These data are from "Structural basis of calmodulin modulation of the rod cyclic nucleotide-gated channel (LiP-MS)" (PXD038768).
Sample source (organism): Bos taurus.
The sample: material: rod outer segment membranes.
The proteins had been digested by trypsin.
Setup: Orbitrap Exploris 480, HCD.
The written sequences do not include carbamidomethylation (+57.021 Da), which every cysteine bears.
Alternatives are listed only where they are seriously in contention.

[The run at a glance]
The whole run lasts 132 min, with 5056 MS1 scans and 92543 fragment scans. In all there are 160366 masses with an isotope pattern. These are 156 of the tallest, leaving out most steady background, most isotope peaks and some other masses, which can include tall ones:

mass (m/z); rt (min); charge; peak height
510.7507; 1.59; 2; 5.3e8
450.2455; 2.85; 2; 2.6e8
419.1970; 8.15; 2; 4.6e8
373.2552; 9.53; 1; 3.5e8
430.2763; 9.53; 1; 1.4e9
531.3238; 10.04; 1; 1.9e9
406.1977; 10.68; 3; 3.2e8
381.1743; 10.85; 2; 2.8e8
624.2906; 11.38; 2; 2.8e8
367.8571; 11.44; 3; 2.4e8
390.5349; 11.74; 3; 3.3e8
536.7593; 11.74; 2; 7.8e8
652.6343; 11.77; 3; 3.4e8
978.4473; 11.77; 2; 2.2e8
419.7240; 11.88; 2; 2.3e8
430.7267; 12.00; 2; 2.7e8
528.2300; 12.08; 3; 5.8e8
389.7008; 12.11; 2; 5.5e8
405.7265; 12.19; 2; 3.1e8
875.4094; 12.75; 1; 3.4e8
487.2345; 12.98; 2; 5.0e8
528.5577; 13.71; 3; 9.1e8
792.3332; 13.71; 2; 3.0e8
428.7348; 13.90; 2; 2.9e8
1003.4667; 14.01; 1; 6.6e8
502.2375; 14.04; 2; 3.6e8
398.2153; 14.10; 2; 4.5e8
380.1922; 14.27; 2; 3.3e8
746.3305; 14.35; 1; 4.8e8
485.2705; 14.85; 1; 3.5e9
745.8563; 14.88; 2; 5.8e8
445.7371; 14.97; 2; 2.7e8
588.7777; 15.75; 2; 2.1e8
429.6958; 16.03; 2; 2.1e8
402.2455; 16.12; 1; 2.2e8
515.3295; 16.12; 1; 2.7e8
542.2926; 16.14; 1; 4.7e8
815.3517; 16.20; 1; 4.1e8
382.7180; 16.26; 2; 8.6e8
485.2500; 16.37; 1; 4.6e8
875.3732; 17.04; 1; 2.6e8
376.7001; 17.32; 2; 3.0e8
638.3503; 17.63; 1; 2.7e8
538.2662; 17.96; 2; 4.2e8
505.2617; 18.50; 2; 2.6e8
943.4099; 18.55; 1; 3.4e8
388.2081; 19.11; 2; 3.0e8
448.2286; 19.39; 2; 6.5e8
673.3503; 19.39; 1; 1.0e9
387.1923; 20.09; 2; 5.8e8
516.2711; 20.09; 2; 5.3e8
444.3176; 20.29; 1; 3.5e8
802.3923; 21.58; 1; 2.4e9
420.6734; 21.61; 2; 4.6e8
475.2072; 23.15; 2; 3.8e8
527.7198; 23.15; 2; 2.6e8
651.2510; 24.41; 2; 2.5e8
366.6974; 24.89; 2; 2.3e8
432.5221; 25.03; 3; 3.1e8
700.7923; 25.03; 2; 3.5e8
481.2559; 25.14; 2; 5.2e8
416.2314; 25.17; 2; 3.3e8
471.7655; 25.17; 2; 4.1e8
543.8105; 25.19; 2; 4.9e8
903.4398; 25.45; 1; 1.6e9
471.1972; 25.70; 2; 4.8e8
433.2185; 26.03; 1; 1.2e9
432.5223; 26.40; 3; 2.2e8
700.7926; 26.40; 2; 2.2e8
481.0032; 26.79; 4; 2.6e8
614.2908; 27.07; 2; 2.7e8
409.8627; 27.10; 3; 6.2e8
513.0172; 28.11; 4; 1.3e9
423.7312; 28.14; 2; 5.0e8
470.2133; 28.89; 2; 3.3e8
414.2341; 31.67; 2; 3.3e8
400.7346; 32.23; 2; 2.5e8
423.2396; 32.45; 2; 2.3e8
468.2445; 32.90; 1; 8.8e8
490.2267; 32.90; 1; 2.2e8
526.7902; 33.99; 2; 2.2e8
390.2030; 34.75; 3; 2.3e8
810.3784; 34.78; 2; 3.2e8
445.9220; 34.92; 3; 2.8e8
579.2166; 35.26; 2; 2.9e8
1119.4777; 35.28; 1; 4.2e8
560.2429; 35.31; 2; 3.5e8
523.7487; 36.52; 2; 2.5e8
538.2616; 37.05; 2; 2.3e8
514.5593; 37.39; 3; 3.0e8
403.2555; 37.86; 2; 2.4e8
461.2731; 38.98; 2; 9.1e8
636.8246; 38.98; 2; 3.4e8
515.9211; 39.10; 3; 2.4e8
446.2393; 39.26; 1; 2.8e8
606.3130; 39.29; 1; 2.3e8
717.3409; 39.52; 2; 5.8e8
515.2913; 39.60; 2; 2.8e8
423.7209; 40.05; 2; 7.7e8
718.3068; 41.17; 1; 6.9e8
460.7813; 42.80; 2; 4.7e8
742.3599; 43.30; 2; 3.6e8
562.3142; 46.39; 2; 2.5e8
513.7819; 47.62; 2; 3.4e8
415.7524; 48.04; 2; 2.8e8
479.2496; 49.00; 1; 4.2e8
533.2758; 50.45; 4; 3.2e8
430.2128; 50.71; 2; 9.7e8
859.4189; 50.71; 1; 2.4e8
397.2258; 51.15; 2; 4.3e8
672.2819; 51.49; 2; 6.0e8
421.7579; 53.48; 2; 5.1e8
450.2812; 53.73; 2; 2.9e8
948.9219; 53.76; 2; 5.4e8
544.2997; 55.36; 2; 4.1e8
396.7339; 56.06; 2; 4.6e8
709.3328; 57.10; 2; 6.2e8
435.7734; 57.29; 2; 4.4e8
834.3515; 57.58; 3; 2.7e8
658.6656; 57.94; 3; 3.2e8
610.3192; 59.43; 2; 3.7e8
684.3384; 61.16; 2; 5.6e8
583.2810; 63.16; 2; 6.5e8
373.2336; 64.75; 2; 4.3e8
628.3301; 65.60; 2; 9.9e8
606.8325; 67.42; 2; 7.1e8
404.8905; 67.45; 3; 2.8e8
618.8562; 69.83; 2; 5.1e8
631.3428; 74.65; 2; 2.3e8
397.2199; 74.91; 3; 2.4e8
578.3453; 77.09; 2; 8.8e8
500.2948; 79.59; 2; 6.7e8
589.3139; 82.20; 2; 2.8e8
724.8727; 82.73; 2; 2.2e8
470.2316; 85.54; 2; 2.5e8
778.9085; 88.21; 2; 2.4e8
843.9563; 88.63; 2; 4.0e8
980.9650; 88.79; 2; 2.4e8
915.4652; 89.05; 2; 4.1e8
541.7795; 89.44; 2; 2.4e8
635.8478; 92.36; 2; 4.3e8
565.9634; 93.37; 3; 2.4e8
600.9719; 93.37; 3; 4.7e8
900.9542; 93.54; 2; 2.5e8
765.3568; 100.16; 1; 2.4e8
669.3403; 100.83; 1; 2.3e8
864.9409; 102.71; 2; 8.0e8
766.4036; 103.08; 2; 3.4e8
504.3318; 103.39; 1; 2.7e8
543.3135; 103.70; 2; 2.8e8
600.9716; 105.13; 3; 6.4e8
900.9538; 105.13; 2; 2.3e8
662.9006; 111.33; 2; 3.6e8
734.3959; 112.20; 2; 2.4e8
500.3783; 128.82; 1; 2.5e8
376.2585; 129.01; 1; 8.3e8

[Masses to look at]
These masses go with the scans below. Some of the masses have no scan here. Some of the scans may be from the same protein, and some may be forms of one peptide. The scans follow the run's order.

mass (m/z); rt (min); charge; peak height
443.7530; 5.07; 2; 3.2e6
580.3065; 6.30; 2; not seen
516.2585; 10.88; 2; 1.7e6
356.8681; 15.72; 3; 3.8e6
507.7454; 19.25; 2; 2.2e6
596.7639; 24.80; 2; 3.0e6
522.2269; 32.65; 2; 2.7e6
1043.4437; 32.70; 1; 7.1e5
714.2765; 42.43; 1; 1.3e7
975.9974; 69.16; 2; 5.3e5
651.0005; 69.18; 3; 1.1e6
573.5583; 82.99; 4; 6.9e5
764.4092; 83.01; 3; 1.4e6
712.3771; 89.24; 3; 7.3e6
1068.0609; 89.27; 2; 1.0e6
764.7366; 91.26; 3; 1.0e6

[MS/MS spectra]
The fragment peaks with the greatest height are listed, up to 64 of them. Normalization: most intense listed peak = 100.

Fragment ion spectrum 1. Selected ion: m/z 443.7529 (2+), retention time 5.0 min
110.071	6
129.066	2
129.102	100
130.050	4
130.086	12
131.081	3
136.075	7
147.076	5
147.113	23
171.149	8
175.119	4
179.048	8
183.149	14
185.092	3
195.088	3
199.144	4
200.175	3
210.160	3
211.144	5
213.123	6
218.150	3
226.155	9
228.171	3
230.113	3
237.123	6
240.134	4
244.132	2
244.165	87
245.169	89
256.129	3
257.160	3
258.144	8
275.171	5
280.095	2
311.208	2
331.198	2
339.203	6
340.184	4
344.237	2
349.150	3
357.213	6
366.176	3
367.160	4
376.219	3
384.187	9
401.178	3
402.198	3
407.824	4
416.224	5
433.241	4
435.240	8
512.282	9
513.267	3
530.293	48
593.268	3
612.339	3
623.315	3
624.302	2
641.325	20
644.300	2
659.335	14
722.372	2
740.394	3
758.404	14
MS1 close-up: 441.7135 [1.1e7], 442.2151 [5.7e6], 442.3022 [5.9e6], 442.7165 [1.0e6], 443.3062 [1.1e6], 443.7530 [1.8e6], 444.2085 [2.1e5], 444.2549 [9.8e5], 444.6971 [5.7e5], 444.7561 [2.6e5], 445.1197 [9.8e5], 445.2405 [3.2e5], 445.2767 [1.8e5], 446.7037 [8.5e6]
Rank 1: KVEPGTQK
Match confidence: 99%
Fragment assignments: y1 147.113, y2 275.171, y3 376.219, y4 433.241, y5 530.293, y6 659.335, y7 758.404, b2 228.171, b3 357.213, b6 612.339, b7 740.394, y1-H2O 129.102, y1-NH3 130.086, y2-H2O 257.160, y2-NH3 258.144, y5-H2O 512.282, y5-NH3 513.267, y6-H2O 641.325, b2-H2O 210.160, b2-NH3 211.144, b3-H2O 339.203, b3-NH3 340.184, a2 200.175, precursor-NH3 2+ 435.240, internal PGT 256.129, internal PGTQ 384.187

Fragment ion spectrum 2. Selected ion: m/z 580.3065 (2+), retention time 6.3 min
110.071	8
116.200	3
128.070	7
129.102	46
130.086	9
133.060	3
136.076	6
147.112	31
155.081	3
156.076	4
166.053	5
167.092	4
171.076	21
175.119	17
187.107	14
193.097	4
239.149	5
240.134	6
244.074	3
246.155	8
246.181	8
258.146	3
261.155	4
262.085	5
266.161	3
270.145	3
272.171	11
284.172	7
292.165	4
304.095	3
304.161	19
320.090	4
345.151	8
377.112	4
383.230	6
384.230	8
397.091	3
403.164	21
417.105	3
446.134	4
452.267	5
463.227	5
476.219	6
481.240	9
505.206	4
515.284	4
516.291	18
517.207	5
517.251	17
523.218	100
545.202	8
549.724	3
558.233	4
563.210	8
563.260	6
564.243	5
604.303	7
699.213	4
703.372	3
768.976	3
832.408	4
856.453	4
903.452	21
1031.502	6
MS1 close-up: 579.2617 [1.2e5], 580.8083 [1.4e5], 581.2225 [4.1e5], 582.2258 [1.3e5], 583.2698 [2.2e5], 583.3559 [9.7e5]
Rank 1: KQAEVGKDER
Match confidence: 99%
Fragment assignments: y1 175.119, y2 304.161, y5 604.303, y6 703.372, y7 832.408, y8 903.452, y9 1031.502, b8 856.453, b2-H2O 239.149, b2-NH3 240.134, b5-NH3 2+ 270.145

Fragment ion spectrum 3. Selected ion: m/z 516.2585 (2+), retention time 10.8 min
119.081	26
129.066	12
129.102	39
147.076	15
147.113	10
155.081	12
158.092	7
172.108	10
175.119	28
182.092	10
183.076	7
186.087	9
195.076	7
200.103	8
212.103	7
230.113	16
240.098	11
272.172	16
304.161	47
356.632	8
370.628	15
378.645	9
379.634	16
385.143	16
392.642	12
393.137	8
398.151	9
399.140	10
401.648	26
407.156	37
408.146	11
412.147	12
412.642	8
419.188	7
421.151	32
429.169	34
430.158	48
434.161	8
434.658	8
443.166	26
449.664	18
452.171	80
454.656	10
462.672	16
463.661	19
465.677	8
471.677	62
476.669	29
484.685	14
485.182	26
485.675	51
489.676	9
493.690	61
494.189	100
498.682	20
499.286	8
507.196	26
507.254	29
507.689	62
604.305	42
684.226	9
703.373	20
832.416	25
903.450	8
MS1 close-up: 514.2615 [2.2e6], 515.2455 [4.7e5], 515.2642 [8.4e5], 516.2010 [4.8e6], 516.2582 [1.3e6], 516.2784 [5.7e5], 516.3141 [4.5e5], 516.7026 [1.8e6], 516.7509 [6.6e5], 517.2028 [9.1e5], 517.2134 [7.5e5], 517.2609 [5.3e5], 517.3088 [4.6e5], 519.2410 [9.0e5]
Against scan 2, the neutral mass is about 128.10 Da lighter. The peaks in common include that scan's y1, y2, y5, y6, y7 and y8.
Rank 1: QAEVGKDER
Match confidence: 99%
Fragment assignments: y1 175.119, y2 304.161, y3 419.188, y5 604.305, y6 703.373, y7 832.416, y8 903.450, b2 200.103, y1-NH3 158.092, b2-H2O 182.092, b2-NH3 183.076, a2 172.108, precursor-H2O 2+ 507.254

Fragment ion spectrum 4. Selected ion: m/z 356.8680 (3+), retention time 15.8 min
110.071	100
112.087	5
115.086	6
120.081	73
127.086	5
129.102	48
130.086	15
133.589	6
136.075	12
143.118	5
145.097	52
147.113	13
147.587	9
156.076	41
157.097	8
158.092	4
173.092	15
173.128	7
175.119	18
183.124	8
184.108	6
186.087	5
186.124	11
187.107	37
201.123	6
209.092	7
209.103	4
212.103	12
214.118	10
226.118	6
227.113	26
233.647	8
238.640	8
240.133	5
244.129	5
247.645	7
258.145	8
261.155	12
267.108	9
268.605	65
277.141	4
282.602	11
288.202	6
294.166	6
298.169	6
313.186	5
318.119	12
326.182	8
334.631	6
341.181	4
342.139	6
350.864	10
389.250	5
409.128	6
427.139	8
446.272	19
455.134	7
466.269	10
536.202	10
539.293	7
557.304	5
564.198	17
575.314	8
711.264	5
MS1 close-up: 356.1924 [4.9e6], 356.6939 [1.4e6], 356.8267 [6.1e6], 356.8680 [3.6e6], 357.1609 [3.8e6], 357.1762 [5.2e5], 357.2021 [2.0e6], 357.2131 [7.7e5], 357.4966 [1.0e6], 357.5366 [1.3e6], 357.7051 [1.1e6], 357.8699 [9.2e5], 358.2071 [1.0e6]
Rank 1: HRVTEGTIR
Match confidence: 99%
Fragment assignments: y1 175.119, y2 288.202, y3 389.250, y4 446.272, y5 575.314, y8 2+ 466.269, b2 294.166, b2 2+ 147.587, b4 2+ 247.645, y1-NH3 158.092, y3-H2O 2+ 186.124, y5-H2O 557.304, b2-NH3 277.141, b4-H2O 2+ 238.640, precursor-H2O 3+ 350.864, imm H 110.071, imm R-NH3 112.087

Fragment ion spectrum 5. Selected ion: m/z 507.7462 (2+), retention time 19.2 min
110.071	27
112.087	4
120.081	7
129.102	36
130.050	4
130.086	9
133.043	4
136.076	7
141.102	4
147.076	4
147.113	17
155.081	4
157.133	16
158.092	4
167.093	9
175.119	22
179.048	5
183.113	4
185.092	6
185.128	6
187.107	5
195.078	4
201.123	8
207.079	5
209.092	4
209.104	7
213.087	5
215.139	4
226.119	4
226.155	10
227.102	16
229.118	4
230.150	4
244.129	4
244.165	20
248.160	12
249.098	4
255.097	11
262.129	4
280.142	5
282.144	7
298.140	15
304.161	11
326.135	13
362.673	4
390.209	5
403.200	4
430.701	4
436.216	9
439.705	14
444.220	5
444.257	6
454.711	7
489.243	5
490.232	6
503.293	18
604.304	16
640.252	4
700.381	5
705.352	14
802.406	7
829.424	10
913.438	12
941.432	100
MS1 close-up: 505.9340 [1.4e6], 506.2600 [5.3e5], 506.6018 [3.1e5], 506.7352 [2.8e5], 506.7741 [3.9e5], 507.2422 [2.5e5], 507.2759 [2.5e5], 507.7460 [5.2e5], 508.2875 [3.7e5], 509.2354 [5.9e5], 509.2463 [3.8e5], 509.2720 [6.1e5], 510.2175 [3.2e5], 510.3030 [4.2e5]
Relative to scan 3, the neutral mass is about 17.02 Da lighter. The peaks in common include that scan's y1, y2 and y5.
Rank 1: [Gln->pyro-Glu]-QAEVGKDER
Match confidence: 70%
Fragment assignments: y1 175.119, y2 304.161, y5 604.304, y1-NH3 158.092, a2 155.081, imm R-NH3 112.087

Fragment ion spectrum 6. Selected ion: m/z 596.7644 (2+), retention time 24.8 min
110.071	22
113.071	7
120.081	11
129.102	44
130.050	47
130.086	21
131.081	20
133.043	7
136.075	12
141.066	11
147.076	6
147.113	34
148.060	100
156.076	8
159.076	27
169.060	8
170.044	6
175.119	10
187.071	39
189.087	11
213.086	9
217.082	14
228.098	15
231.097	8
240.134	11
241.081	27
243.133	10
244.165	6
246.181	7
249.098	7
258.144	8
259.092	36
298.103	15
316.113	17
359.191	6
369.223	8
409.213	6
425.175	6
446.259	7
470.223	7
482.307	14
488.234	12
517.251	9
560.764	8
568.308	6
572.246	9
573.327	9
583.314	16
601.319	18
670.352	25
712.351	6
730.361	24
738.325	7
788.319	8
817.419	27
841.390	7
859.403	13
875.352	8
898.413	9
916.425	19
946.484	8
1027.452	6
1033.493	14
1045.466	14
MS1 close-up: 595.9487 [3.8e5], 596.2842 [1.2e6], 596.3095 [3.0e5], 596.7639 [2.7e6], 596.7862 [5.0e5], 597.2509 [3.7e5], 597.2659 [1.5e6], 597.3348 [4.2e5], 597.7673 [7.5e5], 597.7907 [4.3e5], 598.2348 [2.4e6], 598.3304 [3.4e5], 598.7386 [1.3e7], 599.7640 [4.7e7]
Rank 1: KETELEEGEE
Match confidence: 99%
Fragment assignments: y1 148.060, b2 258.144, b3 359.191, b4 488.234, b5 601.319, b6 730.361, b7 859.403, b8 916.425, b9 1045.466, y1-H2O 130.050, y2-H2O 259.092, y3-H2O 316.113, b2-H2O 240.134, b4-H2O 470.223, b5-H2O 583.314, b6-H2O 712.351, b7-H2O 841.390, b8-H2O 898.413, b9-H2O 1027.452, a5 573.327

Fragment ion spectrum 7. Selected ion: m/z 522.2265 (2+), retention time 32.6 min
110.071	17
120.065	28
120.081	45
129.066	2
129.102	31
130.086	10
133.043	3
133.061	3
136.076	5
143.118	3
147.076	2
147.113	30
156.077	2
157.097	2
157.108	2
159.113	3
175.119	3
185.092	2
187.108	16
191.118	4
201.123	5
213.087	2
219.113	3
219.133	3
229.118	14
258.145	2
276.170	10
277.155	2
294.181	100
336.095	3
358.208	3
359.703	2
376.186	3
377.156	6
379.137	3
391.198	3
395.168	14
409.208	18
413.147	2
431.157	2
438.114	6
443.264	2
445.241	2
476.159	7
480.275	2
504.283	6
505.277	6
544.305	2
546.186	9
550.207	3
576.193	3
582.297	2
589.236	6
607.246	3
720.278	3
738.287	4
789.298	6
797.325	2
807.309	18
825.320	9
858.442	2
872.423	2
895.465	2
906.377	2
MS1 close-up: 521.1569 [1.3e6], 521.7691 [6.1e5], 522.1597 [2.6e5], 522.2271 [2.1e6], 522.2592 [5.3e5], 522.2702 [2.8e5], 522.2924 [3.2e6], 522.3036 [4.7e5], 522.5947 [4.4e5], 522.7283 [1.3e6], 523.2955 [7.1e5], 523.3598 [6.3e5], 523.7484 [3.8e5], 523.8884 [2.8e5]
Rank 1: EQHPDMSVT
Match confidence: 99%
Fragment assignments: y1 120.065, y2 219.133, b3 395.168, b5 607.246, b6 738.287, b7 825.320, y2-H2O 201.123, b3-H2O 377.156, b5-H2O 589.236, b6-H2O 720.278, b7-H2O 807.309, b8-H2O 906.377, a7 797.325, internal PDMS 431.157, imm H 110.071

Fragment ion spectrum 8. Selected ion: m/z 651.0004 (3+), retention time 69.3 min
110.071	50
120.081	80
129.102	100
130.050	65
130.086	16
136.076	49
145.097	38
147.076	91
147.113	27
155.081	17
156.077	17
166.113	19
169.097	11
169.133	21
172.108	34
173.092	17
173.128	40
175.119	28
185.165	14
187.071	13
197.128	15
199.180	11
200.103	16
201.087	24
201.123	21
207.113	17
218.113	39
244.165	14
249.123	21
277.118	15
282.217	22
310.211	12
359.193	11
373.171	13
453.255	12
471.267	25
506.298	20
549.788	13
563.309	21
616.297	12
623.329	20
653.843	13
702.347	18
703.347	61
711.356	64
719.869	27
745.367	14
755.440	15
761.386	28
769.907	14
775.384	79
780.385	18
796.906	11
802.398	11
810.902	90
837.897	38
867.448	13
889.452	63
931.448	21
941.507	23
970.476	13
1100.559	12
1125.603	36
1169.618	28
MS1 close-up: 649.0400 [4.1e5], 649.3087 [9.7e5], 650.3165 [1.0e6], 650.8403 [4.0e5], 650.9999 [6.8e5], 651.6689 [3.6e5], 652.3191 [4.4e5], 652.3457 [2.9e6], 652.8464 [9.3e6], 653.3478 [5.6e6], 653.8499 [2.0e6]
Rank 1: RIVITGDADIDHDQALAQ
Match confidence: 99%
Fragment assignments: y1 147.076, y2 218.113, b7 755.440, b9 941.507, b11 1169.618, b12 2+ 653.843, b13 2+ 711.356, b14 2+ 775.384, b15 2+ 810.902, b16 2+ 867.448, y1-NH3 130.050, y2-H2O 200.103, y2-NH3 201.087, b13-H2O 2+ 702.347, b15-NH3 2+ 802.398, imm H 110.071

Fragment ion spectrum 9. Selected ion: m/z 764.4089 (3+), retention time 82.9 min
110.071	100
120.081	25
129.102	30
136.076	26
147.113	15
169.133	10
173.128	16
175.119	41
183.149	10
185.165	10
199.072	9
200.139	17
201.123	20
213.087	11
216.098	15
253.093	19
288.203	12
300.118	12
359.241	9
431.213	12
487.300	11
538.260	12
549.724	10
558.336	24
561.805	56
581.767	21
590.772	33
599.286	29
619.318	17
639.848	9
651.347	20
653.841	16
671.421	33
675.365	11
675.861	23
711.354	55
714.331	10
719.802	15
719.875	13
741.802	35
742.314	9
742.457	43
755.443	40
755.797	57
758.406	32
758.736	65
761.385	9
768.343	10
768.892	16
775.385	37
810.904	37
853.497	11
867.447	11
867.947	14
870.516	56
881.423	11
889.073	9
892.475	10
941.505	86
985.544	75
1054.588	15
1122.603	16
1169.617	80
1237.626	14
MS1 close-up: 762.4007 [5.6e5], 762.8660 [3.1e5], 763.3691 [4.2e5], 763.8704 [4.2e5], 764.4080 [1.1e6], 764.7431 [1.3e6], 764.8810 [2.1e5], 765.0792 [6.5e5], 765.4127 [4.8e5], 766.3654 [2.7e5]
Compared with scan 8, this peptide measures about 340.23 Da heavier. The peaks in common include that scan's b7, b9, b11, b12 2+, b13 2+, b14 2+, b15 2+ and b16 2+. Shifted by that mass: scan 8's y1 to 487.300 (y4 here), y2 to 558.336 (y5 here).
Rank 1: RIVITGDADIDHDQALAQAIR
Match confidence: 99%
Fragment assignments: y1 175.119, y2 288.203, y3 359.241, y4 487.300, y5 558.336, y6 671.421, y7 742.457, y8 870.516, y9 985.544, y10 1122.603, y10 2+ 561.805, y11 1237.626, y11 2+ 619.318, y12 2+ 675.861, y14 2+ 768.892, b7 755.443, b9 941.505, b10 1054.588, b11 1169.617, b12 2+ 653.841, b13 2+ 711.354, b14 2+ 775.385, b15 2+ 810.904, b16 2+ 867.447, y8-NH3 853.497, precursor-H2O 3+ 758.406, precursor-NH3 3+ 758.736, internal DH 253.093, imm H 110.071, b16 2+ iso1 867.947

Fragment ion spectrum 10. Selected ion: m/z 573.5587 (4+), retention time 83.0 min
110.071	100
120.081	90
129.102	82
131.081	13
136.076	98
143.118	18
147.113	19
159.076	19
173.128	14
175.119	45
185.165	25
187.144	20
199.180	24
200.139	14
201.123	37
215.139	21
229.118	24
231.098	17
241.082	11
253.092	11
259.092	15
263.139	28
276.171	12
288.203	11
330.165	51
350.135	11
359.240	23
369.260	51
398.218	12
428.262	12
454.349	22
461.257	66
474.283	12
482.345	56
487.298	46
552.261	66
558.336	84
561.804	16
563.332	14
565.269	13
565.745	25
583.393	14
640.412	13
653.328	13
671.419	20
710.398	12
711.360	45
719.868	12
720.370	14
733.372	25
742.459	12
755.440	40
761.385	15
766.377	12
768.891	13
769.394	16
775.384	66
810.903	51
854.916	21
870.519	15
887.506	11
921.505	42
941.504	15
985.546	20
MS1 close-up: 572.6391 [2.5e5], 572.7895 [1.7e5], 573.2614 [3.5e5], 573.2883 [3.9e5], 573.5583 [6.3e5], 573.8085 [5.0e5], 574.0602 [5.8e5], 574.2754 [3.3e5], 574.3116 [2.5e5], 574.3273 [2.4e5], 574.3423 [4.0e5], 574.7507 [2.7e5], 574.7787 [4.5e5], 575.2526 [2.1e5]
Same neutral mass as scan 9, at another charge and at about the same time. Shared peaks include that scan's y4, y5, y6, y7, y8, y9, y10 2+ and y14 2+.
Rank 1: RIVITGDADIDHDQALAQAIR
Match confidence: 99%
Fragment assignments: y1 175.119, y2 288.203, y3 359.240, y4 487.298, y5 558.336, y6 671.419, y7 742.459, y8 870.519, y9 985.546, y10 2+ 561.804, y13 2+ 733.372, y14 2+ 768.891, y16 2+ 854.916, b3 369.260, b4 482.345, b5 583.393, b6 640.412, b7 755.440, b9 941.504, b13 2+ 711.360, b14 2+ 775.384, b15 2+ 810.903, b14-H2O 2+ 766.377, a4 454.349, internal TG-CO 131.081, internal TG 159.076, internal IT-CO 187.144, internal DI-CO 201.123, internal IT 215.139, internal DI 229.118, internal DH 253.092, imm H 110.071, y14 2+ iso1 769.394

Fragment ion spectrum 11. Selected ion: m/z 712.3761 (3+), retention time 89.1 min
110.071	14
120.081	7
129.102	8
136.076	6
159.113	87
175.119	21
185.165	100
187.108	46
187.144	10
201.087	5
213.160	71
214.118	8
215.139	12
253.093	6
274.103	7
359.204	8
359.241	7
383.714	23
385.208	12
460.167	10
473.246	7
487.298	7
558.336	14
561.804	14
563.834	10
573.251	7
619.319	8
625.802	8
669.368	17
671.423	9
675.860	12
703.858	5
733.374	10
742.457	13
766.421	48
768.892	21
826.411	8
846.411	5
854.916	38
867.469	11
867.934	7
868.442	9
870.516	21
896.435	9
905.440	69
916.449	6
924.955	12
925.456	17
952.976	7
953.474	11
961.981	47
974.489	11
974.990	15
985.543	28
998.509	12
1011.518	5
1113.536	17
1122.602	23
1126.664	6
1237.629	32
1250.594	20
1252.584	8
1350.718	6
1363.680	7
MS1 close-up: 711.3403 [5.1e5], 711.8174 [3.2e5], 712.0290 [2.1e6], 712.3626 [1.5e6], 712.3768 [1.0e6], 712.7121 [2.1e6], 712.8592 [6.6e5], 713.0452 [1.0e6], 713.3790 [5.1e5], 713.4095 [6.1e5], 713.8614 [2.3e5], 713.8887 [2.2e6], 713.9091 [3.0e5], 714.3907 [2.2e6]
Compared with scan 9, this peptide measures about 156.10 Da lighter. The peaks in common include scan 9's y8, y9, y10, y10 2+, y11, y11 2+, y12 2+ and y14 2+.
Rank 1: IVITGDADIDHDQALAQAIR
Match confidence: 99%
Fragment assignments: y1 175.119, y3 359.241, y4 487.298, y5 558.336, y6 671.423, y7 742.457, y8 870.516, y9 985.543, y10 1122.602, y10 2+ 561.804, y11 1237.629, y11 2+ 619.319, y12 1350.718, y12 2+ 675.860, y13 2+ 733.374, y14 2+ 768.892, y15 2+ 826.411, y16 2+ 854.916, y17 2+ 905.440, y18 2+ 961.981, y19 2+ 1011.518, b2 213.160, y16-NH3 2+ 846.411, y17-H2O 2+ 896.435, y18-H2O 2+ 952.976, y18-NH3 2+ 953.474, a2 185.165, internal IT-CO 187.144, internal IT 215.139, internal DH 253.093, internal TGD 274.103, imm H 110.071

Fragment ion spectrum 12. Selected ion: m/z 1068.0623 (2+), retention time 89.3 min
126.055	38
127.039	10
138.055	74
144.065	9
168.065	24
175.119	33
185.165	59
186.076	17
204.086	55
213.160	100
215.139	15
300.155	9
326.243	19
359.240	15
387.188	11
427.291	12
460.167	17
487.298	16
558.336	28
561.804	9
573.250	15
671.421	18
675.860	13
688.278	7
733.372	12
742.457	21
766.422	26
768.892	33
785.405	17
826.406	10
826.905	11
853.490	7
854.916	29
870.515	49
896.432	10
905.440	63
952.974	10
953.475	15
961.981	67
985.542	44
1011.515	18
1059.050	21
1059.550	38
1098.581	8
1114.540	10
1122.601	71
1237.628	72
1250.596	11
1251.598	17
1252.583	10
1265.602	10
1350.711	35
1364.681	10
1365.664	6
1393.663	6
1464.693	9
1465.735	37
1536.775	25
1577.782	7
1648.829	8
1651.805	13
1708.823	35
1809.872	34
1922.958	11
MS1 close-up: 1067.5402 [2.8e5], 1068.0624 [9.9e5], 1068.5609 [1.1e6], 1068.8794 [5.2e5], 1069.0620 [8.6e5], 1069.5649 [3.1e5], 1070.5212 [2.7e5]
Same neutral mass as scan 11, in a different charge state and at about the same time. Shared peaks include scan 11's y12 2+, y13 2+, y14 2+, y15 2+, y16 2+, y17 2+, y18 2+ and y19 2+.
Rank 1: IVITGDADIDHDQALAQAIR
Match confidence: 99%
Fragment assignments: y1 175.119, y3 359.240, y4 487.298, y5 558.336, y6 671.421, y7 742.457, y8 870.515, y9 985.542, y10 1122.601, y10 2+ 561.804, y11 1237.628, y12 1350.711, y12 2+ 675.860, y13 1465.735, y13 2+ 733.372, y14 1536.775, y14 2+ 768.892, y15 1651.805, y15 2+ 826.406, y16 1708.823, y16 2+ 854.916, y17 1809.872, y17 2+ 905.440, y18 1922.958, y18 2+ 961.981, y19 2+ 1011.515, b2 213.160, b3 326.243, b4 427.291, b8 785.405, b12 1265.602, b13 1393.663, b14 1464.693, b15 1577.782, b16 1648.829, y8-NH3 853.490, y17-H2O 2+ 896.432, y18-H2O 2+ 952.974, y18-NH3 2+ 953.475, a2 185.165, a13 1365.664, precursor-H2O 2+ 1059.050, precursor-NH3 2+ 1059.550, internal IT 215.139, internal ADI 300.155, internal ITGD 387.188, y15 2+ iso1 826.905

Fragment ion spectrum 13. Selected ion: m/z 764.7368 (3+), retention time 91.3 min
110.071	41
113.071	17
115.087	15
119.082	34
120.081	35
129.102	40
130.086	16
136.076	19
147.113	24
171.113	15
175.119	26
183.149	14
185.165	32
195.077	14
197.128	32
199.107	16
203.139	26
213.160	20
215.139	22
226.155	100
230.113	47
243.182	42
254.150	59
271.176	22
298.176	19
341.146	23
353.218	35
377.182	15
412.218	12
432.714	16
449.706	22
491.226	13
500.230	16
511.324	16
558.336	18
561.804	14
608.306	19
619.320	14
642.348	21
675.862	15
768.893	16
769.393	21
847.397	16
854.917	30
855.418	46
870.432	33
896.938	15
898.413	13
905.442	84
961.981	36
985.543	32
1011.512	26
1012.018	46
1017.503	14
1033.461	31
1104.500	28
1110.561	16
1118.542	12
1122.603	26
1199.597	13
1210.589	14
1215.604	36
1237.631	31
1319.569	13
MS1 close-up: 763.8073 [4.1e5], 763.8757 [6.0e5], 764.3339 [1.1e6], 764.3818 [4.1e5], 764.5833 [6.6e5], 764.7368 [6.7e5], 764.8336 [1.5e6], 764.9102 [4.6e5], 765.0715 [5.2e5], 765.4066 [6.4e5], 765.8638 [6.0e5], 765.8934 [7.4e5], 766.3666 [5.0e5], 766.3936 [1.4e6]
Rank 1: RIVITGDADIDHDQALAQAIR at M+1
Match confidence: 90%
Fragment assignments: y1 175.119, y5 558.336, y9 985.543, y10 1122.603, y10 2+ 561.804, y11 1237.631, y11 2+ 619.320, y12 2+ 675.862, y14 2+ 768.893, y16 2+ 854.917, y17 2+ 905.442, y18 2+ 961.981, y19 2+ 1011.512, y2-NH3 271.176, imm H 110.071, y14 2+ iso1 769.393, y16 2+ iso1 855.418, y19 2+ iso1 1012.018

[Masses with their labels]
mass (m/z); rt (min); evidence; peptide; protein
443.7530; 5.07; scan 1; KVEPGTQK; EPB41L2
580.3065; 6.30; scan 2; KQAEVGKDER; EPB41L2
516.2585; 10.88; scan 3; QAEVGKDER; EPB41L2
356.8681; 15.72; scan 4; HRVTEGTIR; EPB41L2
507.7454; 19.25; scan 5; [Gln->pyro-Glu]-QAEVGKDER (uncertain); EPB41L2, if the peptide is right
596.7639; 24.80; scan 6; KETELEEGEE; EPB41L2
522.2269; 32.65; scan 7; EQHPDMSVT; EPB41L2
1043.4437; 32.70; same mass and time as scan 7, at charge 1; EQHPDMSVT; EPB41L2
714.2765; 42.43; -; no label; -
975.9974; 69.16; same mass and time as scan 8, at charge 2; RIVITGDADIDHDQALAQ; EPB41L2
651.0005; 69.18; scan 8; RIVITGDADIDHDQALAQ; EPB41L2
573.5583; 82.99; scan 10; RIVITGDADIDHDQALAQAIR; EPB41L2
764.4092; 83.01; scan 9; RIVITGDADIDHDQALAQAIR; EPB41L2
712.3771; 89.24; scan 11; IVITGDADIDHDQALAQAIR; EPB41L2
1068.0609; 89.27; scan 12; IVITGDADIDHDQALAQAIR; EPB41L2
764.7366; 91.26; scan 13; RIVITGDADIDHDQALAQAIR at M+1; EPB41L2

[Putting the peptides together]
- Scans 1, 2, 3, 4, 6, 7, 8, 9, 10, 11, 12 and 13: 9 peptides of Protein 4.1 (EPB41L2, A0A3Q1LWK1). These scans cover residues 734-743, 765-772, 801-809, 999-1019, 1023-1031 and 1037-1046 of its 1046 residues. Scan 5 may belong here too.